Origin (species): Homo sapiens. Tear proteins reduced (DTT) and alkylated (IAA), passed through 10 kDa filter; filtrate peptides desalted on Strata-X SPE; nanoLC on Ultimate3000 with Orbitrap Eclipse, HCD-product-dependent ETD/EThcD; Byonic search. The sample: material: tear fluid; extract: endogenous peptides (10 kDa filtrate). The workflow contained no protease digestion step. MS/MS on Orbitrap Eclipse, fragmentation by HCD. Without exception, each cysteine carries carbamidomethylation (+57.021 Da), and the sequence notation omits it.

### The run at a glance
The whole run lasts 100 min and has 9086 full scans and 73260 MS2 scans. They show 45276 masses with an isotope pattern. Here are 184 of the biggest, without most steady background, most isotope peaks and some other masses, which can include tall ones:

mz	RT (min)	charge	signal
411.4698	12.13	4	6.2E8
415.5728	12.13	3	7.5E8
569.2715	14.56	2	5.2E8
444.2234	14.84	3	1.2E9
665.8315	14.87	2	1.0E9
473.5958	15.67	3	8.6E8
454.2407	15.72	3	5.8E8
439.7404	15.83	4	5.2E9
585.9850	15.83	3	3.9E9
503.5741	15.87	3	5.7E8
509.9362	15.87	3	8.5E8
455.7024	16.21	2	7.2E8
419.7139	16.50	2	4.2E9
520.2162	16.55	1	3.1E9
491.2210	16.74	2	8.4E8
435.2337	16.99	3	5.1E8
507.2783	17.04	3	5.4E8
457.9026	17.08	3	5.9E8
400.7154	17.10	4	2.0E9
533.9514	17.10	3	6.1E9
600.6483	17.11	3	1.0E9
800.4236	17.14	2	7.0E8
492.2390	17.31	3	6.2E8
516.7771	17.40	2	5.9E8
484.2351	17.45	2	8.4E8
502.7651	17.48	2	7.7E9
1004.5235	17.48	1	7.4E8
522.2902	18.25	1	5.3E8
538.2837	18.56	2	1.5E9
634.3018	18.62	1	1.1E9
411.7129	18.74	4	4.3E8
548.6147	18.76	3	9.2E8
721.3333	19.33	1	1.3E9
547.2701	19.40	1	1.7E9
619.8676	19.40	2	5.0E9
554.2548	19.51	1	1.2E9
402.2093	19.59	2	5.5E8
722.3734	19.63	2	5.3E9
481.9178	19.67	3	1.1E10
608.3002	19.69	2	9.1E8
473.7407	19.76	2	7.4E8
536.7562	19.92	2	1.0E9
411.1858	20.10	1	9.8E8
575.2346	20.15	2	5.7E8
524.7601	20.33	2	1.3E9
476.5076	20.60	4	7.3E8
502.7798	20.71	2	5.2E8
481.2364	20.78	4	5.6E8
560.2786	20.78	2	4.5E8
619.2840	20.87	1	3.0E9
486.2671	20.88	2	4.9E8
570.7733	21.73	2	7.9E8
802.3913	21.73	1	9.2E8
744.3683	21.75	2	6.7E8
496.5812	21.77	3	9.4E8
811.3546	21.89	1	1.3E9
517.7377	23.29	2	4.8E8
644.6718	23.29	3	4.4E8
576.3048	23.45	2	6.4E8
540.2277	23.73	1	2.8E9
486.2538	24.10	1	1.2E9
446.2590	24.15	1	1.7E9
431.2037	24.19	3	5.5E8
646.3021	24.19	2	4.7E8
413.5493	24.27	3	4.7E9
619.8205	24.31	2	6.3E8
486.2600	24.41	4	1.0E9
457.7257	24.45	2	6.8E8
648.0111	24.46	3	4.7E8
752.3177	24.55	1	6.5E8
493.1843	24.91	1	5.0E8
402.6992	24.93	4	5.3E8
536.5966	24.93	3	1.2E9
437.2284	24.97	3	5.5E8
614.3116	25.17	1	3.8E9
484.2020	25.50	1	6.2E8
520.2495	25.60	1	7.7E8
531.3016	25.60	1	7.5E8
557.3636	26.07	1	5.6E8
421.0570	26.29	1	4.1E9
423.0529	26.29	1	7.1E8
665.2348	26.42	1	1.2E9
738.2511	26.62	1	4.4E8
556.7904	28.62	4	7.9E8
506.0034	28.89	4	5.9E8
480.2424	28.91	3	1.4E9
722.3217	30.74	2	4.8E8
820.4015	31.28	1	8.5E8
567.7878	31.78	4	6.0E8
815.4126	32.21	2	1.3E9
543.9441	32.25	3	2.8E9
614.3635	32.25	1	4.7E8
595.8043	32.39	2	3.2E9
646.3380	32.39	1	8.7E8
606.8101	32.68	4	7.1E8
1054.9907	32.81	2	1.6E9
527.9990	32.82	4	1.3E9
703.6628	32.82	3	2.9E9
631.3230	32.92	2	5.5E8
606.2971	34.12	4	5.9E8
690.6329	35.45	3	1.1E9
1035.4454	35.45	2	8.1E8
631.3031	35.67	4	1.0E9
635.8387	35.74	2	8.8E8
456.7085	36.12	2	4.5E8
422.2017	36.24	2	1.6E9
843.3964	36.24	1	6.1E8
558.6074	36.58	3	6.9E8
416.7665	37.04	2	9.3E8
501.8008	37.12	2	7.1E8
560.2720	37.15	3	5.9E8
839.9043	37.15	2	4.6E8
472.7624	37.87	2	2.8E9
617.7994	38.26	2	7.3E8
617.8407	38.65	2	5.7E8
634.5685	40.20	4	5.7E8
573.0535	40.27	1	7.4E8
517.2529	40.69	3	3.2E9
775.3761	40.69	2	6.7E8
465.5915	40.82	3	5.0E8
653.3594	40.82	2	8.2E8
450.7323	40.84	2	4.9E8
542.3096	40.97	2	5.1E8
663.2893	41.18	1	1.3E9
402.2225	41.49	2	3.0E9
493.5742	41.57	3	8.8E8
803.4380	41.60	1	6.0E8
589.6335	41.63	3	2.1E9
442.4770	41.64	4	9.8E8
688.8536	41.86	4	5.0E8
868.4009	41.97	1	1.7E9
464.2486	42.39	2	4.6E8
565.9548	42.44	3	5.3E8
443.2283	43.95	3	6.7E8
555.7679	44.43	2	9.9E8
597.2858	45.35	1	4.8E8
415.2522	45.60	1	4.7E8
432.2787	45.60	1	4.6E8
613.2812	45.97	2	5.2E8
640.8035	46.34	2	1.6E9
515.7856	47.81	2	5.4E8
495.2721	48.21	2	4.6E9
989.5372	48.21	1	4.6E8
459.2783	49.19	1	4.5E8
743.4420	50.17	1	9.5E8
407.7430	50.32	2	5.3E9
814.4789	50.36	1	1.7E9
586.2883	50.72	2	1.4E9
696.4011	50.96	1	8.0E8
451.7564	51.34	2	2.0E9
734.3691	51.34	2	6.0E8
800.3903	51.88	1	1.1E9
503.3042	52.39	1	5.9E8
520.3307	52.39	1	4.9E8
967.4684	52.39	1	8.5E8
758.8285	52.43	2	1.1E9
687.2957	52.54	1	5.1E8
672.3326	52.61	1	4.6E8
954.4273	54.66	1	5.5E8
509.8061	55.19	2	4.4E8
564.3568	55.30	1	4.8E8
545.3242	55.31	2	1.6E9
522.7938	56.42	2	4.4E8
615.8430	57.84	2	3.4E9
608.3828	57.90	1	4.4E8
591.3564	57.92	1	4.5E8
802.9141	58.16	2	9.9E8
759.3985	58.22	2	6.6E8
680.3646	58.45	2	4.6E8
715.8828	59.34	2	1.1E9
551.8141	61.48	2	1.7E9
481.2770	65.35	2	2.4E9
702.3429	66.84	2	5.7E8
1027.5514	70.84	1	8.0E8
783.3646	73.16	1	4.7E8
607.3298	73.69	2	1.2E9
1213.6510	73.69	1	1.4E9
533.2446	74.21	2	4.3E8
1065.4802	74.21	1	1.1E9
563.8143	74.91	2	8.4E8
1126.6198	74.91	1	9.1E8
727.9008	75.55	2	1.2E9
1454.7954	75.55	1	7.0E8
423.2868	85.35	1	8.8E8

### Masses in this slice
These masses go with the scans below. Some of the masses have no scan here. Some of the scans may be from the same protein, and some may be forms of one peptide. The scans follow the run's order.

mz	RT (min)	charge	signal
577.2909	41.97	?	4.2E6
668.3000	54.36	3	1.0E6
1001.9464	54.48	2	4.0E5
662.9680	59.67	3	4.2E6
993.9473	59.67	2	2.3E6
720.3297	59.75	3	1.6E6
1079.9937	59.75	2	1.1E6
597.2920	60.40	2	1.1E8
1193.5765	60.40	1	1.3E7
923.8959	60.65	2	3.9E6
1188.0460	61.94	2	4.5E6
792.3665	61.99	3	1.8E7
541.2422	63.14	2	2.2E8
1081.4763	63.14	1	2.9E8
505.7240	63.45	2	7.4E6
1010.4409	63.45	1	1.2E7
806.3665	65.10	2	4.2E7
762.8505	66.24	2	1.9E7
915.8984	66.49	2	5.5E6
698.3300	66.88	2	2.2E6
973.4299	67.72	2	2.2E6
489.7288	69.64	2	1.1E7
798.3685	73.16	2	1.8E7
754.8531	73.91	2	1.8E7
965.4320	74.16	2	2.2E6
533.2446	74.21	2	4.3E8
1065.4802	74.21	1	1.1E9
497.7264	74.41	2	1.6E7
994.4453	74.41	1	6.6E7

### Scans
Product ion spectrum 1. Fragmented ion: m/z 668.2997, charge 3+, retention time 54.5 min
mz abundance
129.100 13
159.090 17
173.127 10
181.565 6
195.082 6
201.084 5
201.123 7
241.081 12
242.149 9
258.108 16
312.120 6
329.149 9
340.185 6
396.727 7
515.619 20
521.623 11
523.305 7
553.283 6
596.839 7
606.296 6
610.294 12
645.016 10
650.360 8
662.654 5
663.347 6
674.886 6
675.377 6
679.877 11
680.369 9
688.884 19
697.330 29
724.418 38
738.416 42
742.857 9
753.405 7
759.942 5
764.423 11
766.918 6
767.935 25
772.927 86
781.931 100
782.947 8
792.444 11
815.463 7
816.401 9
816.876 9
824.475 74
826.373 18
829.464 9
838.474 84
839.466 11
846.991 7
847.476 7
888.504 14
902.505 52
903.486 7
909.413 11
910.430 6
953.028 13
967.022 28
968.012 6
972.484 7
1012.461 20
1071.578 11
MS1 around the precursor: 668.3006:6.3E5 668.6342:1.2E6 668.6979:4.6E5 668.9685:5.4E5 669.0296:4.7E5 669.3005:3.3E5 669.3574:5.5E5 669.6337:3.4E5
Explained peaks: 553.283 -> y4; 610.294 -> y5 +G; 697.330 -> y6 +S; 826.373 -> y7 +E; 1012.461 -> y8 +W; 606.296 -> y10 2+ +AK; 742.857 -> y12 2+ +CL; 909.413 -> y14 2+ +WM[+15.9949]; 159.090 -> immonium W
Likeliest peptide: ANWM[+15.9949]CLAKWESGYNTR
Estimated confidence: fairly high, 90%
Not ruled out: n/a
Protein: Lysozyme C (LYZ, P61626)

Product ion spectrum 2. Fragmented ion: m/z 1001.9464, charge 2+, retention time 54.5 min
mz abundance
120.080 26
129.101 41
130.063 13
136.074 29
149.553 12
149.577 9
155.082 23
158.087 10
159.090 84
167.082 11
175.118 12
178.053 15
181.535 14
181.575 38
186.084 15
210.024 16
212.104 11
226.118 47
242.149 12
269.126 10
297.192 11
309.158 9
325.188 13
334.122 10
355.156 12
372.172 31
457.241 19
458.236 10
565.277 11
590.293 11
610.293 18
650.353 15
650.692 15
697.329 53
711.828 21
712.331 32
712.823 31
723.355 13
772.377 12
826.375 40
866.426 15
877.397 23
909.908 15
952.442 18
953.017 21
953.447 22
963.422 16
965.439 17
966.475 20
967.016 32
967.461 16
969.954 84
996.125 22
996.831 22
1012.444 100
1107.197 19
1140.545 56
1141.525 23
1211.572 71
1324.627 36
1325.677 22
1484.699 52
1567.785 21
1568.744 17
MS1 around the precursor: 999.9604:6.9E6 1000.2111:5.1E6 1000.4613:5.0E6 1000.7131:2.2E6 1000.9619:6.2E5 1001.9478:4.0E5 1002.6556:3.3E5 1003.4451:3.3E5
Same neutral mass as scan 1, in a different charge state and at about the same time. Recurring here: that scan's y5, y6, y7 and y8.
Explained peaks: 175.118 -> y1 +R; 610.293 -> y5; 697.329 -> y6 +S; 826.375 -> y7 +E; 1012.444 -> y8 +W; 1140.545 -> y9 +K; 1211.572 -> y10 +A; 1484.699 -> y12 +CL; 186.084 -> b2 +AN; 372.172 -> b3 +W; 969.954 -> parent-CH4SO 2+; 136.074 -> immonium Y; 159.090 -> immonium W
Likeliest peptide: ANWM[+15.9949]CLAKWESGYNTR
Estimated confidence: high, 99%
Not ruled out: n/a
Protein: Lysozyme C (LYZ, P61626)

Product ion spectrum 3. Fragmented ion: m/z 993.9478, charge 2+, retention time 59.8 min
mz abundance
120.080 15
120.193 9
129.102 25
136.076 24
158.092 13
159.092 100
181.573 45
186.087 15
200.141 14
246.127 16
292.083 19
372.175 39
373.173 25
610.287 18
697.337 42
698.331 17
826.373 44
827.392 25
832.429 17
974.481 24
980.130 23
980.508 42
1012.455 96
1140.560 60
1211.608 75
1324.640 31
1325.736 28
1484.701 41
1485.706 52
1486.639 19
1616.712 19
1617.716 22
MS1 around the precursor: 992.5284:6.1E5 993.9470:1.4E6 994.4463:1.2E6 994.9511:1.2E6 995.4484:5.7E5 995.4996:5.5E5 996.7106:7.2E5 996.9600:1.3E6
Relative to scan 1, the neutral mass is about 16.00 Da lighter. The peaks in common include scan 1's y5, y6, y7 and y8.
Explained peaks: 610.287 -> y5; 697.337 -> y6 +S; 826.373 -> y7 +E; 1012.455 -> y8 +W; 1140.560 -> y9 +K; 1324.640 -> y11 +LA; 1484.701 -> y12 +C; 186.087 -> b2 +AN; 158.092 -> a2; 200.141 -> internal AK; 136.076 -> immonium Y; 159.092 -> immonium W; 1485.706 -> y12 M+1
Likeliest peptide: ANWMCLAKWESGYNTR
Estimated confidence: high, 99%
Not ruled out: n/a
Protein: Lysozyme C (LYZ, P61626)

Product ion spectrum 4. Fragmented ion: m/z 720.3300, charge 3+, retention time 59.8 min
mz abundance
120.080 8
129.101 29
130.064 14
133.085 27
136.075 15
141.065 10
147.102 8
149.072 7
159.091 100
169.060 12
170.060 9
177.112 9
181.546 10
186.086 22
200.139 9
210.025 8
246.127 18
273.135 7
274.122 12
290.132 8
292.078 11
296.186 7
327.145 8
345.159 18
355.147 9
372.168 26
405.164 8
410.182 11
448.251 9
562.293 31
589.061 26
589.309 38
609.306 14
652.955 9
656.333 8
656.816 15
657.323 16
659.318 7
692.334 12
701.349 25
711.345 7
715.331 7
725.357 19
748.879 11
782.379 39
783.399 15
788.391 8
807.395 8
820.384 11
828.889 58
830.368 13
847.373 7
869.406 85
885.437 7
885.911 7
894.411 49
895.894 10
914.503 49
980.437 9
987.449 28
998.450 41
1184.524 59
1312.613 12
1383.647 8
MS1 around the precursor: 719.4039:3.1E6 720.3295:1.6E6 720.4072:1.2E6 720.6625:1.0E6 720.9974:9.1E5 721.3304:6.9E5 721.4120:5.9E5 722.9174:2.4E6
Against scan 3, the neutral mass is about 172.09 Da heavier. Shared peaks include that scan's b2. Shifted by that mass: that scan's y5 to 782.379 (y7 here), y6 to 869.406 (y8 here), y7 to 998.450 (y9 here), y8 to 1184.524 (y10 here).
Explained peaks: 448.251 -> y4; 562.293 -> y5 +N; 725.357 -> y6 +Y; 782.379 -> y7 +G; 869.406 -> y8 +S; 998.450 -> y9 +E; 1184.524 -> y10 +W; 1312.613 -> y11 +K; 656.816 -> y11 2+; 1383.647 -> y12 +A; 692.334 -> y12 2+; 748.879 -> y13 2+ +L; 828.889 -> y14 2+ +C; 894.411 -> y15 2+ +M; 987.449 -> y16 2+ +W; 186.086 -> b2 +AN; 372.168 -> b3 +W; 273.135 -> y5-NH3 2+; 980.437 -> y9-H2O; 820.384 -> y14-NH3 2+; 885.911 -> y15-NH3 2+; 169.060 -> b2-NH3; 200.139 -> internal AK; 246.127 -> internal CL-CO; 274.122 -> internal CL; 292.078 -> internal MC; 345.159 -> internal CLA; 405.164 -> internal MCL; 136.075 -> immonium Y; 159.091 -> immonium W; 657.323 -> y11 2+ M+1
Likeliest peptide: ANWMCLAKWESGYNTRAT
Estimated confidence: high, 99%
Not ruled out: n/a
Protein: Lysozyme C (LYZ, P61626)

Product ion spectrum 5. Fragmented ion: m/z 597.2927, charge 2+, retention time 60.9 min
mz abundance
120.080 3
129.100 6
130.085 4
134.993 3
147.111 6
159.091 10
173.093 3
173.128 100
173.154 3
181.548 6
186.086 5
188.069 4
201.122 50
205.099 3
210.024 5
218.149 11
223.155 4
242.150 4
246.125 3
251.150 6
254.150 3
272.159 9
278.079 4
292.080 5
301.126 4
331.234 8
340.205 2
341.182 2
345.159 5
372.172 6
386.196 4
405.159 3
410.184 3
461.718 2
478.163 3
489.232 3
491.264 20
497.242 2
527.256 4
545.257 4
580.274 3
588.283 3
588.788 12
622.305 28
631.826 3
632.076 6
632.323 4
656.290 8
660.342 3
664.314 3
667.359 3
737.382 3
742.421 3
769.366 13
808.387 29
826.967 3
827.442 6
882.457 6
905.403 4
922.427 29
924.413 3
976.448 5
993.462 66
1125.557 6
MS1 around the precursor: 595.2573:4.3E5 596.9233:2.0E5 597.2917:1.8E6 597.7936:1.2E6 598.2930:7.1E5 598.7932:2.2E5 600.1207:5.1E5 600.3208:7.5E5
Explained peaks: 147.111 -> y1 +K; 218.149 -> y2 +A; 331.234 -> y3 +L; 491.264 -> y4 +C; 622.305 -> y5 +M; 808.387 -> y6 +W; 922.427 -> y7 +N; 461.718 -> y7 2+; 993.462 -> y8 +A; 497.242 -> y8 2+; 201.122 -> b2 +SL; 272.159 -> b3 +A; 386.196 -> b4 +N; 976.448 -> b8; 129.100 -> y1-H2O; 130.085 -> y1-NH3; 905.403 -> y7-NH3; 545.257 -> y9-NH3 2+; 254.150 -> b3-H2O; 173.128 -> a2; 588.283 -> parent-H2O 2+; 588.788 -> parent-NH3 2+; 186.086 -> internal AN; 292.080 -> internal MC; 345.159 -> internal CLA; 405.159 -> internal MCL; 159.091 -> immonium W
Likeliest peptide: SLANWMCLAK
Estimated confidence: high, 99%
Not ruled out: n/a
Protein: Lysozyme C (LYZ, P61626)

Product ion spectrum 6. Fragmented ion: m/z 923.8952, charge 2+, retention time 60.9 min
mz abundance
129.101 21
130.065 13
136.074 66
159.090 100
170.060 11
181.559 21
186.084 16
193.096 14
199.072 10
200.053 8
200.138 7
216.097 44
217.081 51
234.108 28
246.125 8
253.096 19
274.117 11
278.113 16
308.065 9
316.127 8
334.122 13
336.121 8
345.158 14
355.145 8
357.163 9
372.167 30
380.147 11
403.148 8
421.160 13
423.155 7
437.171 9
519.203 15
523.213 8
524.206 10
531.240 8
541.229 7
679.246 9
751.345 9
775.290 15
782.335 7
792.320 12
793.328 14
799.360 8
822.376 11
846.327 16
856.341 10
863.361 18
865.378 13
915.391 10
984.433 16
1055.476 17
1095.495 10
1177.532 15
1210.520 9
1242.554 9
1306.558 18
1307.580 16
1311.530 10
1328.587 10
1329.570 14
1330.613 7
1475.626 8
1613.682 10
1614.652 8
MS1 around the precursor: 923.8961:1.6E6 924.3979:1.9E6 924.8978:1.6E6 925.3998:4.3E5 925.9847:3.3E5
Against scan 2, the neutral mass is about 156.10 Da lighter. Recurring here: scan 2's b2 and b3. Moved by the same mass: that scan's y6 to 541.229 (y5 here), y8 to 856.341 (y7 here), y9 to 984.433 (y8 here), y10 to 1055.476 (y9 here), y12 to 1328.587 (y11 here).
Explained peaks: 234.108 -> y2 +NT; 541.229 -> y5 +SGY; 856.341 -> y7 +WE; 984.433 -> y8 +K; 1055.476 -> y9 +A; 1328.587 -> y11 +CL; 1475.626 -> y12 +M[+15.9949]; 186.084 -> b2 +AN; 372.167 -> b3 +W; 519.203 -> b4 +M[+15.9949]; 679.246 -> b5 +C; 792.320 -> b6 +L; 863.361 -> b7 +A; 1177.532 -> b9 +KW; 1306.558 -> b10 +E; 1613.682 -> b13 +SGY; 216.097 -> y2-H2O; 217.081 -> y2-NH3; 380.147 -> y3-NH3; 437.171 -> y4-NH3; 523.213 -> y5-H2O; 524.206 -> y5-NH3; 355.145 -> b3-NH3; 775.290 -> b6-NH3; 846.327 -> b7-NH3; 915.391 -> parent-NH3 2+; 200.138 -> internal AK; 278.113 -> internal YN; 316.127 -> internal WE; 334.122 -> internal WM[+15.9949]; 345.158 -> internal CLA; 421.160 -> internal M[+15.9949]CL; 136.074 -> immonium Y; 159.090 -> immonium W
Likeliest peptide: ANWM[+15.9949]CLAKWESGYNT
Estimated confidence: high, 99%
Not ruled out: n/a
Protein: Lysozyme C (LYZ, P61626)

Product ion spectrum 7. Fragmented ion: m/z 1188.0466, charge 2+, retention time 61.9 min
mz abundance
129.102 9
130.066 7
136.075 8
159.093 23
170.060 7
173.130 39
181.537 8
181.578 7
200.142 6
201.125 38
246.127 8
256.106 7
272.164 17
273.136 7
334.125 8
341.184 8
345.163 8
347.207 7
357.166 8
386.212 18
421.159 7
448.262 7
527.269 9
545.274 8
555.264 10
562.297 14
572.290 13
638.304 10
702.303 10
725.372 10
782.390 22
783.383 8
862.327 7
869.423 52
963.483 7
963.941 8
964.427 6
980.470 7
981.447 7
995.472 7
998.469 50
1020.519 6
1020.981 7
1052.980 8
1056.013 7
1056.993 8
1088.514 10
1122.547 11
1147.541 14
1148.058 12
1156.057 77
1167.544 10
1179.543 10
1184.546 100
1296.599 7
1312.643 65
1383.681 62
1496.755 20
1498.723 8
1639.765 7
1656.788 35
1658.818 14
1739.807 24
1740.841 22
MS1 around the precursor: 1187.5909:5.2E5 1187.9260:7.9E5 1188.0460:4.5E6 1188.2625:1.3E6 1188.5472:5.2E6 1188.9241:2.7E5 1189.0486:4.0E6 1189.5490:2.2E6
Compared with scan 4, the neutral mass is about 216.11 Da heavier. Shared peaks include scan 4's y4, y5, y6, y7, y8, y9 and y10.
Explained peaks: 347.207 -> y3 +RAT; 448.262 -> y4 +T; 562.297 -> y5 +N; 725.372 -> y6 +Y; 782.390 -> y7 +G; 869.423 -> y8 +S; 998.469 -> y9 +E; 1184.546 -> y10 +W; 1312.643 -> y11 +K; 1383.681 -> y12 +A; 1496.755 -> y13 +L; 1656.788 -> y14 +C; 995.472 -> y16 2+ +WM[+15.9949]; 201.125 -> b2 +SL; 272.164 -> b3 +A; 386.212 -> b4 +N; 572.290 -> b5 +W; 964.427 -> b16 2+; 545.274 -> y5-NH3; 980.470 -> y9-H2O; 981.447 -> y9-NH3; 1639.765 -> y14-NH3; 555.264 -> b5-NH3; 702.303 -> b6-NH3; 862.327 -> b7-NH3; 173.130 -> a2; 1156.057 -> parent-CH4SO 2+; 1179.543 -> parent-NH3 2+; 200.142 -> internal AK; 334.125 -> internal WM[+15.9949]; 345.163 -> internal CLA; 421.159 -> internal M[+15.9949]CL; 136.075 -> immonium Y; 159.093 -> immonium W
Likeliest peptide: SLANWM[+15.9949]CLAKWESGYNTRAT
Estimated confidence: high, 99%
Not ruled out: n/a
Protein: Lysozyme C (LYZ, P61626)

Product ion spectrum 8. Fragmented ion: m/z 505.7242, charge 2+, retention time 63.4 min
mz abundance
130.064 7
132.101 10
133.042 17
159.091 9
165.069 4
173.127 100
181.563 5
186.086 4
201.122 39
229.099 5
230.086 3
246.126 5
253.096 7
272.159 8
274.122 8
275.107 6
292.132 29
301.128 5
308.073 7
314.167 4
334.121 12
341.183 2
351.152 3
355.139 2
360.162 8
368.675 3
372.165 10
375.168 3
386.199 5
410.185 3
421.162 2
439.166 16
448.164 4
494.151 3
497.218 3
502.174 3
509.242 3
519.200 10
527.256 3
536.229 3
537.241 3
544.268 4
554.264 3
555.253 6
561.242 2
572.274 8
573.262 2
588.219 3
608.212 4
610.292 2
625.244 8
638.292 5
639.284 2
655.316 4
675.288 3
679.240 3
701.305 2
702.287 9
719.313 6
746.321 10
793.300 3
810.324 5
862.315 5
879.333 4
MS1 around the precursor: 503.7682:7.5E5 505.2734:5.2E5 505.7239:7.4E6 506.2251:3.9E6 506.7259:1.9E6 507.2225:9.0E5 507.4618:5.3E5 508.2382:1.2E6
Compared with scan 5, this peptide measures about 183.14 Da lighter. Shared peaks include scan 5's b2, b3 and b4. Shifted by that mass: scan 5's y5 to 439.166 (y3 here), y6 to 625.244 (y4 here), y8 to 810.324 (y6 here).
Explained peaks: 132.101 -> y1 +L; 292.132 -> y2 +C; 439.166 -> y3 +M[+15.9949]; 625.244 -> y4 +W; 810.324 -> y6 +AN; 201.122 -> b2 +SL; 272.159 -> b3 +A; 386.199 -> b4 +N; 572.274 -> b5 +W; 719.313 -> b6 +M[+15.9949]; 274.122 -> y2-H2O; 375.168 -> y3-CH4SO; 561.242 -> y4-CH4SO; 675.288 -> y5-CH4SO; 746.321 -> y6-CH4SO; 793.300 -> y6-NH3; 554.264 -> b5-H2O; 555.253 -> b5-NH3; 655.316 -> b6-CH4SO; 701.305 -> b6-H2O; 702.287 -> b6-NH3; 862.315 -> b7-NH3; 173.127 -> a2; 186.086 -> internal AN; 301.128 -> internal NW; 308.073 -> internal M[+15.9949]C; 334.121 -> internal WM[+15.9949]; 372.165 -> internal ANW; 448.164 -> internal NWM[+15.9949]; 494.151 -> internal WM[+15.9949]C; 519.200 -> internal ANWM[+15.9949]; 133.042 -> immonium C(cam); 159.091 -> immonium W
Likeliest peptide: SLANWM[+15.9949]CL
Estimated confidence: high, 99%
Not ruled out: n/a
Protein: Lysozyme C (LYZ, P61626)

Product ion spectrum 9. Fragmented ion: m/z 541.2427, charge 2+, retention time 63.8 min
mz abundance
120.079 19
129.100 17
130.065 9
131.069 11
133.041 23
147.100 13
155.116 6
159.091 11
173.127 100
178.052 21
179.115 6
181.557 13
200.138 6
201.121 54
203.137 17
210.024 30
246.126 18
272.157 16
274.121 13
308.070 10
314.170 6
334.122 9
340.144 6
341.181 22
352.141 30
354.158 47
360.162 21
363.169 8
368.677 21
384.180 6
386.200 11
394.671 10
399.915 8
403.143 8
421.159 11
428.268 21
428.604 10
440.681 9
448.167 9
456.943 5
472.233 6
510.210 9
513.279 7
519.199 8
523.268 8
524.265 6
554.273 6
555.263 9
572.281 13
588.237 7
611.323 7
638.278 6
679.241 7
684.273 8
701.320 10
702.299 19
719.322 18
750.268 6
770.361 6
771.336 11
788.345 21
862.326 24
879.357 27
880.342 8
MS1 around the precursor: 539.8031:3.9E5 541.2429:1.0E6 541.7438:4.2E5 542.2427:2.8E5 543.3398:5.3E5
Compared with scan 8, the neutral mass is about 71.04 Da heavier. Shared peaks include scan 8's b2, b3, b4, b5 and b6. Shifted by that mass: that scan's y1 to 203.137 (y2 here), y2 to 363.169 (y3 here), y3 to 510.210 (y4 here).
Explained peaks: 203.137 -> y2 +LA; 363.169 -> y3 +C; 510.210 -> y4 +M[+15.9949]; 201.121 -> b2 +SL; 272.157 -> b3 +A; 386.200 -> b4 +N; 572.281 -> b5 +W; 719.322 -> b6 +M[+15.9949]; 879.357 -> b7 +C; 554.273 -> b5-H2O; 555.263 -> b5-NH3; 701.320 -> b6-H2O; 702.299 -> b6-NH3; 862.326 -> b7-NH3; 173.127 -> a2; 421.159 -> internal M[+15.9949]CL; 448.167 -> internal NWM[+15.9949]; 519.199 -> internal ANWM[+15.9949]; 133.041 -> immonium C(cam); 159.091 -> immonium W
Likeliest peptide: SLANWM[+15.9949]CLA
Estimated confidence: high, 99%
Not ruled out: n/a
Protein: Lysozyme C (LYZ, P61626)

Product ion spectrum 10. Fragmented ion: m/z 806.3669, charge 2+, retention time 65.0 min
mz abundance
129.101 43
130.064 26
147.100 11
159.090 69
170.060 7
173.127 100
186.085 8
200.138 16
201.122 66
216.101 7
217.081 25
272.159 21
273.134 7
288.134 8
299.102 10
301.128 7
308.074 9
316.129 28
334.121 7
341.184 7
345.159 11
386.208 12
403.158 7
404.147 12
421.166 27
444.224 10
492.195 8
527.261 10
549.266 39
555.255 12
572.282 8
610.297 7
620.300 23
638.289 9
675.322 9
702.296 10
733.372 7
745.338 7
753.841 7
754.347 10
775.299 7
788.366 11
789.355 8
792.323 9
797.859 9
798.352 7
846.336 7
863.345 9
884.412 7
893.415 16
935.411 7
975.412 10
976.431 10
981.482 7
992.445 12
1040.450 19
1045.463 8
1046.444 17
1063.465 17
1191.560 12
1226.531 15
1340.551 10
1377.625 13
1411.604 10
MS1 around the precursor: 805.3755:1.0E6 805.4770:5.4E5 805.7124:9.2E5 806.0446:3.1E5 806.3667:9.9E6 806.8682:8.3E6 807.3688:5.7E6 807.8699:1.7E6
Relative to scan 9, this peptide measures about 530.25 Da heavier. The peaks in common include that scan's b2, b3, b4 and b5. Moved by the same mass: scan 9's y3 to 893.415 (y7 here), y4 to 1040.450 (y8 here).
Explained peaks: 421.166 -> y3 +WES; 549.266 -> y4 +K; 620.300 -> y5 +A; 893.415 -> y7 +CL; 1040.450 -> y8 +M[+15.9949]; 1226.531 -> y9 +W; 1340.551 -> y10 +N; 1411.604 -> y11 +A; 201.122 -> b2 +SL; 272.159 -> b3 +A; 386.208 -> b4 +N; 572.282 -> b5 +W; 992.445 -> b8 +M[+15.9949]CL; 1063.465 -> b9 +A; 1191.560 -> b10 +K; 1377.625 -> b11 +W; 753.841 -> b12 2+ +E; 217.081 -> y2-H2O; 403.158 -> y3-H2O; 754.347 -> y12-NH3 2+; 555.255 -> b5-NH3; 702.296 -> b6-NH3; 975.412 -> b8-NH3; 1045.463 -> b9-H2O; 1046.444 -> b9-NH3; 745.338 -> b12-NH3 2+; 173.127 -> a2; 797.859 -> parent-NH3 2+; 186.085 -> internal AN; 200.138 -> internal AK; 273.134 -> internal NW-CO; 288.134 -> internal WE-CO; 301.128 -> internal NW; 308.074 -> internal M[+15.9949]C; 316.129 -> internal WE; 334.121 -> internal WM[+15.9949]; 345.159 -> internal CLA; 444.224 -> internal KWE; 492.195 -> internal M[+15.9949]CLA; 159.090 -> immonium W
Likeliest peptide: SLANWM[+15.9949]CLAKWES
Estimated confidence: high, 99%
Not ruled out: n/a
Protein: Lysozyme C (LYZ, P61626)

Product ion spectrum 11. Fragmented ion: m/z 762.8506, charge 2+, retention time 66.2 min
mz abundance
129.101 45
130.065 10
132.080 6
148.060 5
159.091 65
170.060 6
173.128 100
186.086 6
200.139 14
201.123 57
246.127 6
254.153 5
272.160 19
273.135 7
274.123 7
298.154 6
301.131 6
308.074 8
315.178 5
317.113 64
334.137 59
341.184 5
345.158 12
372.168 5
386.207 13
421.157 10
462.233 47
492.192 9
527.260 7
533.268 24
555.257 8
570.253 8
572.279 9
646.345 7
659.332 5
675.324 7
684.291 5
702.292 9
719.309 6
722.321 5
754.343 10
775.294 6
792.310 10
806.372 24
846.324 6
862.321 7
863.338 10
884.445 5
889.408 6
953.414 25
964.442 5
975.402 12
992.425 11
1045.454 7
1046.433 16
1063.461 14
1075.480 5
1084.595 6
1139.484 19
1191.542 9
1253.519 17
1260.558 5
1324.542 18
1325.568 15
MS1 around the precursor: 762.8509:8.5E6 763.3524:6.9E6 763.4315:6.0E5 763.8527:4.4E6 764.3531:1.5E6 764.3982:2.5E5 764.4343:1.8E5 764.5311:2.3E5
Relative to scan 10, the neutral mass is about 87.03 Da lighter. Recurring here: that scan's b2, b3, b4, b5, b8, b9 and b10. Shifted by that mass: scan 10's y3 to 334.137 (y2 here), y4 to 462.233 (y3 here), y5 to 533.268 (y4 here), y7 to 806.372 (y6 here), y8 to 953.414 (y7 here).
Explained peaks: 148.060 -> y1 +E; 334.137 -> y2 +W; 462.233 -> y3 +K; 533.268 -> y4 +A; 646.345 -> y5 +L; 806.372 -> y6 +C; 953.414 -> y7 +M[+15.9949]; 1139.484 -> y8 +W; 570.253 -> y8 2+; 1253.519 -> y9 +N; 201.123 -> b2 +SL; 272.160 -> b3 +A; 386.207 -> b4 +N; 572.279 -> b5 +W; 719.309 -> b6 +M[+15.9949]; 992.425 -> b8 +CL; 1063.461 -> b9 +A; 1191.542 -> b10 +K; 254.153 -> b3-H2O; 555.257 -> b5-NH3; 702.292 -> b6-NH3; 862.321 -> b7-NH3; 975.402 -> b8-NH3; 1045.454 -> b9-H2O; 1046.433 -> b9-NH3; 173.128 -> a2; 754.343 -> parent-NH3 2+; 186.086 -> internal AN; 200.139 -> internal AK; 315.178 -> internal KW; 345.158 -> internal CLA; 421.157 -> internal M[+15.9949]CL; 492.192 -> internal M[+15.9949]CLA; 159.091 -> immonium W
Likeliest peptide: SLANWM[+15.9949]CLAKWE
Estimated confidence: high, 99%
Not ruled out: n/a
Protein: Lysozyme C (LYZ, P61626)

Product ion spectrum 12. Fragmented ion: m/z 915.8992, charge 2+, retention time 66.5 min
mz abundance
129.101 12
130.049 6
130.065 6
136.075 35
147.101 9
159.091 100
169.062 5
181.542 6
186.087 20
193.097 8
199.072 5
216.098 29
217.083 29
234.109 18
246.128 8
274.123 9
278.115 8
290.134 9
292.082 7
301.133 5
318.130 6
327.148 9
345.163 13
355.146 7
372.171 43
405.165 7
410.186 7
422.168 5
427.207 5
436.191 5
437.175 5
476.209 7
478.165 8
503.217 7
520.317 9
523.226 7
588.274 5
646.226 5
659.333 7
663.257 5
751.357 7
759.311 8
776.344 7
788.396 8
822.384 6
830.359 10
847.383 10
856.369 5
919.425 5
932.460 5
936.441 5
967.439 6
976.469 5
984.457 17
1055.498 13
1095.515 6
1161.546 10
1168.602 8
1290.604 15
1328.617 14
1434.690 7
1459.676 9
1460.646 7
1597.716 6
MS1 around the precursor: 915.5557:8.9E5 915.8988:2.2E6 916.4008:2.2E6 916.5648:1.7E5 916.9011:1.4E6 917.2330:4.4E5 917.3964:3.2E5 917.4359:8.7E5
Against scan 6, the neutral mass is about 15.99 Da lighter. Recurring here: that scan's b2, b3, y2 and y9. Moved by the same mass: scan 6's b4 to 503.217, b5 to 663.257, b6 to 776.344, b9 to 1161.546, b13 to 1597.716.
Explained peaks: 234.109 -> y2 +NT; 984.457 -> y8; 1055.498 -> y9 +A; 1328.617 -> y11 +CL; 1459.676 -> y12 +M; 186.087 -> b2 +AN; 372.171 -> b3 +W; 503.217 -> b4 +M; 663.257 -> b5 +C; 776.344 -> b6 +L; 1161.546 -> b9 +AKW; 1290.604 -> b10 +E; 1597.716 -> b13 +SGY; 856.369 -> b14 2+ +N; 216.098 -> y2-H2O; 217.083 -> y2-NH3; 436.191 -> y4-H2O; 437.175 -> y4-NH3; 523.226 -> y5-H2O; 967.439 -> y8-NH3; 169.062 -> b2-NH3; 355.146 -> b3-NH3; 646.226 -> b5-NH3; 759.311 -> b6-NH3; 830.359 -> b7-NH3; 847.383 -> b14-H2O 2+; 246.128 -> internal CL-CO; 274.123 -> internal CL; 278.115 -> internal YN; 290.134 -> internal WM-CO; 292.082 -> internal MC; 301.133 -> internal NW; 318.130 -> internal WM; 345.163 -> internal CLA; 405.165 -> internal MCL; 476.209 -> internal MCLA; 478.165 -> internal WMC; 136.075 -> immonium Y; 159.091 -> immonium W
Likeliest peptide: ANWMCLAKWESGYNT
Estimated confidence: high, 99%
Not ruled out: n/a
Protein: Lysozyme C (LYZ, P61626)

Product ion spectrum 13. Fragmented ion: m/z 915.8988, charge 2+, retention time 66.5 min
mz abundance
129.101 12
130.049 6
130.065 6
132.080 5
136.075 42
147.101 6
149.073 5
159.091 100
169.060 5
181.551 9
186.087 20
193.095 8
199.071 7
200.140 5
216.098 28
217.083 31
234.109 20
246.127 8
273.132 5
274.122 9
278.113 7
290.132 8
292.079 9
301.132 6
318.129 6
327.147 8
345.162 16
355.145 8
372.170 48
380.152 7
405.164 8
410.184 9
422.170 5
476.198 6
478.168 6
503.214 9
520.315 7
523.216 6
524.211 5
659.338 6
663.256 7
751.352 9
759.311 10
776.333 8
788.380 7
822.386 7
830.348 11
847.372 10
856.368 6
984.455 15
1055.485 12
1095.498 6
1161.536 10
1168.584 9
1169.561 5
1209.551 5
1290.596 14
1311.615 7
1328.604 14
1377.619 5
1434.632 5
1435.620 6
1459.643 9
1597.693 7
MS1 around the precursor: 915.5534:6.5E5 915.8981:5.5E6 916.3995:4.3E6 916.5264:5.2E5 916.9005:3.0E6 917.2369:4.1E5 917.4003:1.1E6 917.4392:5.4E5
The same precursor as scan 12 and at about the same time. Recurring here: that scan's b9, b10, b13, b14 2+, y2, y8, y9 and y11.
Explained peaks: 234.109 -> y2 +NT; 984.455 -> y8; 1055.485 -> y9 +A; 1168.584 -> y10 +L; 1328.604 -> y11 +C; 1459.643 -> y12 +M; 186.087 -> b2 +AN; 372.170 -> b3 +W; 503.214 -> b4 +M; 776.333 -> b6 +CL; 847.372 -> b7 +A; 1161.536 -> b9 +KW; 1290.596 -> b10 +E; 1377.619 -> b11 +S; 1434.632 -> b12 +G; 1597.693 -> b13 +Y; 856.368 -> b14 2+ +N; 216.098 -> y2-H2O; 217.083 -> y2-NH3; 380.152 -> y3-NH3; 523.216 -> y5-H2O; 524.211 -> y5-NH3; 169.060 -> b2-NH3; 355.145 -> b3-NH3; 759.311 -> b6-NH3; 830.348 -> b7-NH3; 200.140 -> internal AK; 246.127 -> internal CL-CO; 274.122 -> internal CL; 278.113 -> internal YN; 290.132 -> internal WM-CO; 292.079 -> internal MC; 301.132 -> internal NW; 318.129 -> internal WM; 345.162 -> internal CLA; 405.164 -> internal MCL; 422.170 -> internal SGYN; 136.075 -> immonium Y; 159.091 -> immonium W
Likeliest peptide: ANWMCLAKWESGYNT
Estimated confidence: high, 99%
Not ruled out: n/a
Protein: Lysozyme C (LYZ, P61626)

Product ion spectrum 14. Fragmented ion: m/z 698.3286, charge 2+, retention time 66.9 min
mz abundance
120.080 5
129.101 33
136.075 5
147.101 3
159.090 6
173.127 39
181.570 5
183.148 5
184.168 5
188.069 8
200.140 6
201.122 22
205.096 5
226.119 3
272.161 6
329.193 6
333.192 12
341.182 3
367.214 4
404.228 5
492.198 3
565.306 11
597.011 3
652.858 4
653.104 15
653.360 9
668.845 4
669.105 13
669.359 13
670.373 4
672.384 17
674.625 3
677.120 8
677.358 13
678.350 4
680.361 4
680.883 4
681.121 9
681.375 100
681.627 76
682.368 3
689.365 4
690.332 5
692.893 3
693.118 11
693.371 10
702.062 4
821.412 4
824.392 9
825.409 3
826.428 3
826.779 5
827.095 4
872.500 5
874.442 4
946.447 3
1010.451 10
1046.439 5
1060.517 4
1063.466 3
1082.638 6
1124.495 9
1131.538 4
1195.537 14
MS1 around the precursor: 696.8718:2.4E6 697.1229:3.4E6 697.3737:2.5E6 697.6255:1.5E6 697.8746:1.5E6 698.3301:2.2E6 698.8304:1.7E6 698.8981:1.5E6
Compared with scan 11, this peptide measures about 129.04 Da lighter. The peaks in common include that scan's b2, b3 and b9. Moved by the same mass: that scan's y2 to 205.096 (y1 here), y3 to 333.192 (y2 here), y4 to 404.228 (y3 here), y8 to 1010.451 (y7 here), y9 to 1124.495 (y8 here).
Explained peaks: 205.096 -> y1 +W; 333.192 -> y2 +K; 404.228 -> y3 +A; 1010.451 -> y7; 1124.495 -> y8 +N; 1195.537 -> y9 +A; 201.122 -> b2 +SL; 272.161 -> b3 +A; 1063.466 -> b9; 1131.538 -> y9-CH4SO; 1046.439 -> b9-NH3; 173.127 -> a2; 159.090 -> immonium W
Likeliest peptide: SLANWM[+15.9949]CLAKW
Estimated confidence: high, 99%
Not ruled out: n/a
Protein: Lysozyme C (LYZ, P61626)
Likely co-fragmented peptide: LNSPLSLPFVPGR, 2+, precursor 698.90. Ions: 329.193 -> y3; 672.384 -> y6; 872.500 -> y8; 1082.638 -> y10

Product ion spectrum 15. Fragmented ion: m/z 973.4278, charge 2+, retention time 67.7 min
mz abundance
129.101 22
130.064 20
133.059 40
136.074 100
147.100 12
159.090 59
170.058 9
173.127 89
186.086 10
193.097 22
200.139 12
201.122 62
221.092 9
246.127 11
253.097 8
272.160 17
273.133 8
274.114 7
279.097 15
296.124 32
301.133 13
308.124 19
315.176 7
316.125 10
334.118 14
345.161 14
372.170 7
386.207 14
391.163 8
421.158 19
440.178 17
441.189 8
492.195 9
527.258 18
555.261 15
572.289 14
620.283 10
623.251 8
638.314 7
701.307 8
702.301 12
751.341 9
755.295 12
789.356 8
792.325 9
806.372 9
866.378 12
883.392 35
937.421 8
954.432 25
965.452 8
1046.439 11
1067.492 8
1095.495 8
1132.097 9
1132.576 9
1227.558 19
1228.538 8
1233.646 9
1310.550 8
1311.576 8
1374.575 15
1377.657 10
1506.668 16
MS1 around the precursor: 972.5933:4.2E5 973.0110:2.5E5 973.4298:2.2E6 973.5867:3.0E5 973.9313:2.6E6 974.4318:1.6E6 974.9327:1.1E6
Against scan 10, this peptide measures about 334.12 Da heavier. Shared peaks include scan 10's b2, b3, b4 and b5. Shifted by that mass: scan 10's y3 to 755.295 (y6 here), y4 to 883.392 (y7 here), y5 to 954.432 (y8 here), y7 to 1227.558 (y10 here), y8 to 1374.575 (y11 here).
Explained peaks: 133.059 -> y1 +N; 296.124 -> y2 +Y; 440.178 -> y4 +SG; 755.295 -> y6 +WE; 883.392 -> y7 +K; 954.432 -> y8 +A; 1227.558 -> y10 +CL; 1374.575 -> y11 +M[+15.9949]; 201.122 -> b2 +SL; 272.160 -> b3 +A; 386.207 -> b4 +N; 572.289 -> b5 +W; 1377.657 -> b11; 1506.668 -> b12 +E; 279.097 -> y2-NH3; 866.378 -> y7-NH3; 937.421 -> y8-NH3; 555.261 -> b5-NH3; 701.307 -> b6-H2O; 702.301 -> b6-NH3; 1046.439 -> b9-NH3; 173.127 -> a2; 186.086 -> internal AN; 193.097 -> internal GY-CO; 200.139 -> internal AK; 221.092 -> internal GY; 308.124 -> internal SGY; 334.118 -> internal WM[+15.9949]; 345.161 -> internal CLA; 421.158 -> internal M[+15.9949]CL; 492.195 -> internal M[+15.9949]CLA; 136.074 -> immonium Y; 159.090 -> immonium W
Likeliest peptide: SLANWM[+15.9949]CLAKWESGYN
Estimated confidence: high, 99%
Not ruled out: n/a
Protein: Lysozyme C (LYZ, P61626)

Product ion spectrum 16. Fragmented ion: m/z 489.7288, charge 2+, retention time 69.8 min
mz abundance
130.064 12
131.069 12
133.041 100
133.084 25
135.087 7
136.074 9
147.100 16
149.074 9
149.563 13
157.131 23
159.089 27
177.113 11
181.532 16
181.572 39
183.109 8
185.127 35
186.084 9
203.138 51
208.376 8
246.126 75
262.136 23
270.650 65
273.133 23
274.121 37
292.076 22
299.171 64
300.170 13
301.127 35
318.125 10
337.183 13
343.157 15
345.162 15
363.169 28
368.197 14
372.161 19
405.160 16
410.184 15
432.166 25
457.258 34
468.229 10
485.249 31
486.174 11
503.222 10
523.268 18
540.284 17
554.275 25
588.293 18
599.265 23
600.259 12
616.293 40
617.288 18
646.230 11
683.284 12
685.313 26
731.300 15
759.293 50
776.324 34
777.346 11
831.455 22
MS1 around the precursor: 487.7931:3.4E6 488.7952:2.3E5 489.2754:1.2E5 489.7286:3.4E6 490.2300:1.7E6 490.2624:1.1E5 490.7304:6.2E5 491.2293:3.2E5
Against scan 9, the neutral mass is about 103.03 Da lighter. Recurring here: that scan's y2 and y3. Shifted by that mass: scan 9's b6 to 616.293 (b5 here), b7 to 776.324 (b6 here).
Explained peaks: 203.138 -> y2 +LA; 363.169 -> y3 +C; 185.127 -> b2 +LA; 299.171 -> b3 +N; 485.249 -> b4 +W; 616.293 -> b5 +M; 776.324 -> b6 +C; 468.229 -> b4-NH3; 599.265 -> b5-NH3; 759.293 -> b6-NH3; 157.131 -> a2; 457.258 -> a4; 588.293 -> a5; 405.160 -> internal MCL; 432.166 -> internal NWM; 133.041 -> immonium C(cam); 159.089 -> immonium W
Likeliest peptide: LANWMCLA
Estimated confidence: medium, 80%
Not ruled out: n/a
Protein: Lysozyme C (LYZ, P61626), if the peptide is right

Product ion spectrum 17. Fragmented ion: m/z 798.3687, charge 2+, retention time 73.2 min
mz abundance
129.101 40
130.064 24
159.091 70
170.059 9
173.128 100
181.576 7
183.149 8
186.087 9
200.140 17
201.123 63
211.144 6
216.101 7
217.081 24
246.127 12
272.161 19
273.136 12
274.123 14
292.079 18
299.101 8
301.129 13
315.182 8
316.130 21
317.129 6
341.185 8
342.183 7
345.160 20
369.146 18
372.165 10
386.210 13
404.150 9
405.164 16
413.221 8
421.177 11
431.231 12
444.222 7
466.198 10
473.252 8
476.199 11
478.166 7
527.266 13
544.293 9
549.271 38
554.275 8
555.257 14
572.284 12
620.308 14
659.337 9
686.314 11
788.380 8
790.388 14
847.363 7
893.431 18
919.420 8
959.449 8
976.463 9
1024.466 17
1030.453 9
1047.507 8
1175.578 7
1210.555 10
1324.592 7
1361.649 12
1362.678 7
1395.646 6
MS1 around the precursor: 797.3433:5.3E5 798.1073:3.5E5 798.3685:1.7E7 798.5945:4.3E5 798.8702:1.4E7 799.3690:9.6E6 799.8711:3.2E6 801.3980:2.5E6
Against scan 10, this peptide measures about 16.00 Da lighter. Recurring here: that scan's b2, b3, b4, b5, y3, y4, y5 and y7. Shifted by that mass: that scan's b8 to 976.463, b10 to 1175.578, b11 to 1361.649, y8 to 1024.466, y9 to 1210.555.
Explained peaks: 421.177 -> y3 +WES; 549.271 -> y4 +K; 620.308 -> y5 +A; 893.431 -> y7 +CL; 1024.466 -> y8 +M; 1210.555 -> y9 +W; 1324.592 -> y10 +N; 1395.646 -> y11 +A; 201.123 -> b2 +SL; 272.161 -> b3 +A; 386.210 -> b4 +N; 572.284 -> b5 +W; 976.463 -> b8 +MCL; 1175.578 -> b10 +AK; 1361.649 -> b11 +W; 217.081 -> y2-H2O; 554.275 -> b5-H2O; 555.257 -> b5-NH3; 686.314 -> b6-NH3; 1030.453 -> b9-NH3; 173.128 -> a2; 544.293 -> a5; 200.140 -> internal AK; 246.127 -> internal CL-CO; 273.136 -> internal NW-CO; 274.123 -> internal CL; 292.079 -> internal MC; 301.129 -> internal NW; 315.182 -> internal KW; 316.130 -> internal WE; 345.160 -> internal CLA; 405.164 -> internal MCL; 159.091 -> immonium W
Likeliest peptide: SLANWMCLAKWES
Estimated confidence: high, 99%
Not ruled out: n/a
Protein: Lysozyme C (LYZ, P61626)

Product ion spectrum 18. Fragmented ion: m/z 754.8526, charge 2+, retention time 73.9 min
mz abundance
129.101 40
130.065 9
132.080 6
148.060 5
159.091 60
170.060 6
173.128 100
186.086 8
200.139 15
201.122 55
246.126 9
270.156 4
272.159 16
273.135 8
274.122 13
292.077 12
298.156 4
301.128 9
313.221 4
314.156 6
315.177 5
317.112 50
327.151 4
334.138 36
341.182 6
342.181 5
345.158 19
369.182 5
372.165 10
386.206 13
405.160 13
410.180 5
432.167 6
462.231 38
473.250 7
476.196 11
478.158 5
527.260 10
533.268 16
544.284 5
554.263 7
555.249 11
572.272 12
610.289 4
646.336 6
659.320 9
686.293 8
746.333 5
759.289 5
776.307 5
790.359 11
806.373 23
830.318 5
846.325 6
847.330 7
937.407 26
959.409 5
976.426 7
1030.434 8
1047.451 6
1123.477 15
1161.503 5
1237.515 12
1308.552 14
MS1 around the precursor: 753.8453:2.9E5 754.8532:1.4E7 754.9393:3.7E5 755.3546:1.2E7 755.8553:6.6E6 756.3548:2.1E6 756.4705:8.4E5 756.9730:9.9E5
Relative to scan 11, this peptide measures about 16.00 Da lighter. Shared peaks include that scan's b3, b4, b5, y1, y2, y3, y4 and y6. Shifted by that mass: scan 11's b8 to 976.426, b9 to 1047.451, y7 to 937.407.
Explained peaks: 148.060 -> y1 +E; 334.138 -> y2 +W; 462.231 -> y3 +K; 533.268 -> y4 +A; 806.373 -> y6 +CL; 937.407 -> y7 +M; 201.122 -> b2 +SL; 272.159 -> b3 +A; 386.206 -> b4 +N; 572.272 -> b5 +W; 976.426 -> b8 +MCL; 1047.451 -> b9 +A; 369.182 -> b4-NH3; 554.263 -> b5-H2O; 555.249 -> b5-NH3; 686.293 -> b6-NH3; 846.325 -> b7-NH3; 959.409 -> b8-NH3; 1030.434 -> b9-NH3; 173.128 -> a2; 544.284 -> a5; 746.333 -> parent-NH3 2+; 186.086 -> internal AN; 200.139 -> internal AK; 246.126 -> internal CL-CO; 273.135 -> internal NW-CO; 274.122 -> internal CL; 292.077 -> internal MC; 301.128 -> internal NW; 313.221 -> internal LAK; 315.177 -> internal KW; 345.158 -> internal CLA; 372.165 -> internal ANW; 405.160 -> internal MCL; 432.167 -> internal NWM; 473.250 -> internal CLAK; 476.196 -> internal MCLA; 478.158 -> internal WMC; 159.091 -> immonium W
Likeliest peptide: SLANWMCLAKWE
Estimated confidence: high, 99%
Not ruled out: n/a
Protein: Lysozyme C (LYZ, P61626)

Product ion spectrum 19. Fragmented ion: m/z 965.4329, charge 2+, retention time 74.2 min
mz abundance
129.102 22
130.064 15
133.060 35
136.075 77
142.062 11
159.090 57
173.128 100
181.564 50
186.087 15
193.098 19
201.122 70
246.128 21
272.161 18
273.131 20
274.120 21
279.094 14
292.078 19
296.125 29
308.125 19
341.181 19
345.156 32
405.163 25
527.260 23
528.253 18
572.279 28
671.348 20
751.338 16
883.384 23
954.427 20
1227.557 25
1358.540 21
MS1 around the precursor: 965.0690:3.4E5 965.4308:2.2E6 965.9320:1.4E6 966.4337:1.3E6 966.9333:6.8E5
Compared with scan 15, the neutral mass is about 15.99 Da lighter. Recurring here: that scan's b2, b3, b5, y1, y2, y7, y8 and y10.
Explained peaks: 133.060 -> y1 +N; 296.125 -> y2 +Y; 883.384 -> y7; 954.427 -> y8 +A; 1227.557 -> y10 +CL; 201.122 -> b2 +SL; 272.161 -> b3 +A; 572.279 -> b5 +NW; 279.094 -> y2-NH3; 173.128 -> a2; 186.087 -> internal AN; 246.128 -> internal CL-CO; 274.120 -> internal CL; 292.078 -> internal MC; 308.125 -> internal SGY; 345.156 -> internal CLA; 405.163 -> internal MCL; 136.075 -> immonium Y; 159.090 -> immonium W
Likeliest peptide: SLANWMCLAKWESGYN
Estimated confidence: high, 99%
Not ruled out: n/a
Protein: Lysozyme C (LYZ, P61626)

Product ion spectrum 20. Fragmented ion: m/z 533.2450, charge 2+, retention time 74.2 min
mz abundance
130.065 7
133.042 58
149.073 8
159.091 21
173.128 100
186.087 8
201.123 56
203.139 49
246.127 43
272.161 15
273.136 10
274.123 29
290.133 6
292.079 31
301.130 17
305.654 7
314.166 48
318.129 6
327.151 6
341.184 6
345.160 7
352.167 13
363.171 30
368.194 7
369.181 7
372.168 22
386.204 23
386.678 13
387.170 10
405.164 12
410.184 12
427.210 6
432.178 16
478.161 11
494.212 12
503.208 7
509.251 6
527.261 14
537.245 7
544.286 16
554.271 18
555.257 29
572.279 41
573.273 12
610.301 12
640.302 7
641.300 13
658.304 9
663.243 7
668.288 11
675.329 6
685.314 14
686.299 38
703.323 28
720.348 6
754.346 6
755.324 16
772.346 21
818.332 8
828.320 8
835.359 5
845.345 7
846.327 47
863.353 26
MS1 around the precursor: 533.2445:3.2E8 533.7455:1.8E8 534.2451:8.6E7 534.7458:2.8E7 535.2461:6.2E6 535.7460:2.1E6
Against scan 9, this peptide measures about 16.00 Da lighter. Shared peaks include scan 9's b2, b3, b4, b5, y2 and y3. Moved by the same mass: that scan's b6 to 703.323, b7 to 863.353, y4 to 494.212.
Explained peaks: 203.139 -> y2 +LA; 363.171 -> y3 +C; 494.212 -> y4 +M; 201.123 -> b2 +SL; 272.161 -> b3 +A; 386.204 -> b4 +N; 572.279 -> b5 +W; 703.323 -> b6 +M; 863.353 -> b7 +C; 345.160 -> y3-H2O; 368.194 -> b4-H2O; 369.181 -> b4-NH3; 554.271 -> b5-H2O; 555.257 -> b5-NH3; 685.314 -> b6-H2O; 686.299 -> b6-NH3; 845.345 -> b7-H2O; 846.327 -> b7-NH3; 173.128 -> a2; 544.286 -> a5; 675.329 -> a6; 835.359 -> a7; 186.087 -> internal AN; 246.127 -> internal CL-CO; 273.136 -> internal NW-CO; 274.123 -> internal CL; 290.133 -> internal WM-CO; 292.079 -> internal MC; 301.130 -> internal NW; 318.129 -> internal WM; 372.168 -> internal ANW; 405.164 -> internal MCL; 478.161 -> internal WMC; 503.208 -> internal ANWM; 133.042 -> immonium C(cam); 159.091 -> immonium W
Likeliest peptide: SLANWMCLA
Estimated confidence: high, 99%
Not ruled out: n/a
Protein: Lysozyme C (LYZ, P61626)

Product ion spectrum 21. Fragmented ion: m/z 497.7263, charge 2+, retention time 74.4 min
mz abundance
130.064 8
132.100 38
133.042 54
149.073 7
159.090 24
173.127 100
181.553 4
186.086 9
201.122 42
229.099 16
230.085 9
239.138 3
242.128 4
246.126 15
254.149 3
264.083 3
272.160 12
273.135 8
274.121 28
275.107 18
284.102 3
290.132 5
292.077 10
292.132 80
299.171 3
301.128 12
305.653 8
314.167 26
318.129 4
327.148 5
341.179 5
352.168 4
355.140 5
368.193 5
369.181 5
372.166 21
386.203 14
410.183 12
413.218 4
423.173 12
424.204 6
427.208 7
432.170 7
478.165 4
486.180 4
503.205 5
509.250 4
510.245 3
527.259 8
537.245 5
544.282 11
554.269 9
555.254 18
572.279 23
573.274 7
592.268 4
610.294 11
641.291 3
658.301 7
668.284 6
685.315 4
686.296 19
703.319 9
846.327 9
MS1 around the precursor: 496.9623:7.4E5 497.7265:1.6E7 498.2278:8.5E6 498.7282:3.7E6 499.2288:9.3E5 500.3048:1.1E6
Relative to scan 8, the neutral mass is about 16.00 Da lighter. Shared peaks include scan 8's b2, b3, b4, b5, y1 and y2. Shifted by that mass: that scan's b6 to 703.319, y3 to 423.173.
Explained peaks: 132.100 -> y1 +L; 292.132 -> y2 +C; 423.173 -> y3 +M; 201.122 -> b2 +SL; 272.160 -> b3 +A; 386.203 -> b4 +N; 572.279 -> b5 +W; 703.319 -> b6 +M; 274.121 -> y2-H2O; 254.149 -> b3-H2O; 368.193 -> b4-H2O; 369.181 -> b4-NH3; 554.269 -> b5-H2O; 555.254 -> b5-NH3; 685.315 -> b6-H2O; 686.296 -> b6-NH3; 846.327 -> b7-NH3; 173.127 -> a2; 544.282 -> a5; 186.086 -> internal AN; 264.083 -> internal MC-CO; 273.135 -> internal NW-CO; 292.077 -> internal MC; 299.171 -> internal LAN; 301.128 -> internal NW; 372.166 -> internal ANW; 432.170 -> internal NWM; 503.205 -> internal ANWM; 133.042 -> immonium C(cam); 159.090 -> immonium W
Likeliest peptide: SLANWMCL
Estimated confidence: high, 99%
Not ruled out: n/a
Protein: Lysozyme C (LYZ, P61626)

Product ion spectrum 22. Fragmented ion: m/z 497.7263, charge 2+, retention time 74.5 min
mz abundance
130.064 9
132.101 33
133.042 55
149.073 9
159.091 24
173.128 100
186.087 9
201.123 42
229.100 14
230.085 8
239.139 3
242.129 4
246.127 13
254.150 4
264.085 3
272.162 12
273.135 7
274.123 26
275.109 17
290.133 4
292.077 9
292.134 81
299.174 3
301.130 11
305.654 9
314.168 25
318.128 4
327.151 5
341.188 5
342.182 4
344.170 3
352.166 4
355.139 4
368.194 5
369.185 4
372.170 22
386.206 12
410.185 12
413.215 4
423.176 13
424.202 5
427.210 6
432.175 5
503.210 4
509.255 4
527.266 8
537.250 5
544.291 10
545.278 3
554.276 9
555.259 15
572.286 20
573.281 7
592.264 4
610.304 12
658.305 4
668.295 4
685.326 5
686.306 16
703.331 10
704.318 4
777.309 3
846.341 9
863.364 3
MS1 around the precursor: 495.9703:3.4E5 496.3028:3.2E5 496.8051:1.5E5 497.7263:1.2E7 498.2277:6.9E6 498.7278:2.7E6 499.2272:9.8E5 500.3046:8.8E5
Same precursor as scan 21 and at about the same time. Shared peaks include scan 21's b2, b3, b4, b5, b6, y1, y2 and y3.
Explained peaks: 132.101 -> y1 +L; 292.134 -> y2 +C; 423.176 -> y3 +M; 201.123 -> b2 +SL; 272.162 -> b3 +A; 386.206 -> b4 +N; 572.286 -> b5 +W; 703.331 -> b6 +M; 863.364 -> b7 +C; 274.123 -> y2-H2O; 777.309 -> y6-NH3; 254.150 -> b3-H2O; 368.194 -> b4-H2O; 369.185 -> b4-NH3; 554.276 -> b5-H2O; 555.259 -> b5-NH3; 685.326 -> b6-H2O; 686.306 -> b6-NH3; 846.341 -> b7-NH3; 173.128 -> a2; 544.291 -> a5; 186.087 -> internal AN; 273.135 -> internal NW-CO; 290.133 -> internal WM-CO; 299.174 -> internal LAN; 301.130 -> internal NW; 318.128 -> internal WM; 372.170 -> internal ANW; 432.175 -> internal NWM; 503.210 -> internal ANWM; 133.042 -> immonium C(cam); 159.091 -> immonium W
Likeliest peptide: SLANWMCL
Estimated confidence: high, 99%
Not ruled out: n/a
Protein: Lysozyme C (LYZ, P61626)

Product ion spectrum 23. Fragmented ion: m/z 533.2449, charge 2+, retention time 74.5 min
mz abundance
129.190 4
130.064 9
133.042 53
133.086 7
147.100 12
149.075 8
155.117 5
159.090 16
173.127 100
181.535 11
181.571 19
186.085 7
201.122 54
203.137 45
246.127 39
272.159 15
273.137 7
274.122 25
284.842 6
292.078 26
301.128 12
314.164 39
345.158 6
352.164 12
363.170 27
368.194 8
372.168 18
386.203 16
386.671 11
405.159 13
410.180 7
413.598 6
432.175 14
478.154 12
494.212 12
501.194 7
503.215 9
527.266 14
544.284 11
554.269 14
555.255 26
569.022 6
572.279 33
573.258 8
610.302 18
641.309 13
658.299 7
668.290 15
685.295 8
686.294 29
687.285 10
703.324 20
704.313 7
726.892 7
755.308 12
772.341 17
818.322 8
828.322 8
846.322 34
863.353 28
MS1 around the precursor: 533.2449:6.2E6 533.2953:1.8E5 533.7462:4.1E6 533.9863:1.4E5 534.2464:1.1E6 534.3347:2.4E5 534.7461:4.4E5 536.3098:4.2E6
The same precursor as scan 20 and at about the same time. Shared peaks include that scan's b3, b4, b5, b6, b7, y2, y3 and y4.
Explained peaks: 203.137 -> y2 +LA; 363.170 -> y3 +C; 494.212 -> y4 +M; 201.122 -> b2 +SL; 272.159 -> b3 +A; 386.203 -> b4 +N; 572.279 -> b5 +W; 703.324 -> b6 +M; 863.353 -> b7 +C; 345.158 -> y3-H2O; 368.194 -> b4-H2O; 554.269 -> b5-H2O; 555.255 -> b5-NH3; 686.294 -> b6-NH3; 846.322 -> b7-NH3; 173.127 -> a2; 544.284 -> a5; 186.085 -> internal AN; 246.127 -> internal CL-CO; 274.122 -> internal CL; 292.078 -> internal MC; 301.128 -> internal NW; 372.168 -> internal ANW; 405.159 -> internal MCL; 478.154 -> internal WMC; 133.042 -> immonium C(cam); 159.090 -> immonium W
Likeliest peptide: SLANWMCLA
Estimated confidence: high, 99%
Not ruled out: n/a
Protein: Lysozyme C (LYZ, P61626)

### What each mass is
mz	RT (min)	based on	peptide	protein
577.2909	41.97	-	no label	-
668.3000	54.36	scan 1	ANWM[+15.9949]CLAKWESGYNTR	LYZ
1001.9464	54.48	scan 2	ANWM[+15.9949]CLAKWESGYNTR	LYZ
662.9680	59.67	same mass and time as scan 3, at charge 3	ANWMCLAKWESGYNTR	LYZ
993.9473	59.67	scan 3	ANWMCLAKWESGYNTR	LYZ
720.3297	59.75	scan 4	ANWMCLAKWESGYNTRAT	LYZ
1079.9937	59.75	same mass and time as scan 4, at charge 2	ANWMCLAKWESGYNTRAT	LYZ
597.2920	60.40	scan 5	SLANWMCLAK	LYZ
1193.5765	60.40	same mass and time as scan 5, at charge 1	SLANWMCLAK	LYZ
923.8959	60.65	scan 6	ANWM[+15.9949]CLAKWESGYNT	LYZ
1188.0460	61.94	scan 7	SLANWM[+15.9949]CLAKWESGYNTRAT	LYZ
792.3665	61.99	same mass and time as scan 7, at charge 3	SLANWM[+15.9949]CLAKWESGYNTRAT	LYZ
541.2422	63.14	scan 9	SLANWM[+15.9949]CLA	LYZ
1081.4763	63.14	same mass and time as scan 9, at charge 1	SLANWM[+15.9949]CLA	LYZ
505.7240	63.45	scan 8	SLANWM[+15.9949]CL	LYZ
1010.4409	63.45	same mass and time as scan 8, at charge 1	SLANWM[+15.9949]CL	LYZ
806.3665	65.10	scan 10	SLANWM[+15.9949]CLAKWES	LYZ
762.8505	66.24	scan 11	SLANWM[+15.9949]CLAKWE	LYZ
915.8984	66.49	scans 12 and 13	ANWMCLAKWESGYNT	LYZ
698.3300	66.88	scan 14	SLANWM[+15.9949]CLAKW	LYZ
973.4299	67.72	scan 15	SLANWM[+15.9949]CLAKWESGYN	LYZ
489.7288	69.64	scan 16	LANWMCLA (uncertain)	LYZ, if the peptide is right
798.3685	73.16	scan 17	SLANWMCLAKWES	LYZ
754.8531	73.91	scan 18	SLANWMCLAKWE	LYZ
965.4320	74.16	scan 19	SLANWMCLAKWESGYN	LYZ
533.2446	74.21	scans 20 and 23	SLANWMCLA	LYZ
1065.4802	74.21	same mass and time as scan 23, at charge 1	SLANWMCLA	LYZ
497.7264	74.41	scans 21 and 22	SLANWMCL	LYZ
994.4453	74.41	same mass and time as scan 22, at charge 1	SLANWMCL	LYZ

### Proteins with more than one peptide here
- Scans 1, 2, 3, 4, 5, 6, 7, 8, 9, 10, 11, 12, 13, 14, 15, 17, 18, 19, 20, 21, 22 and 23: 11 peptides of Lysozyme C (LYZ, P61626). These scans cover residues 42-61 of its 148 residues. Scan 16 may belong here too.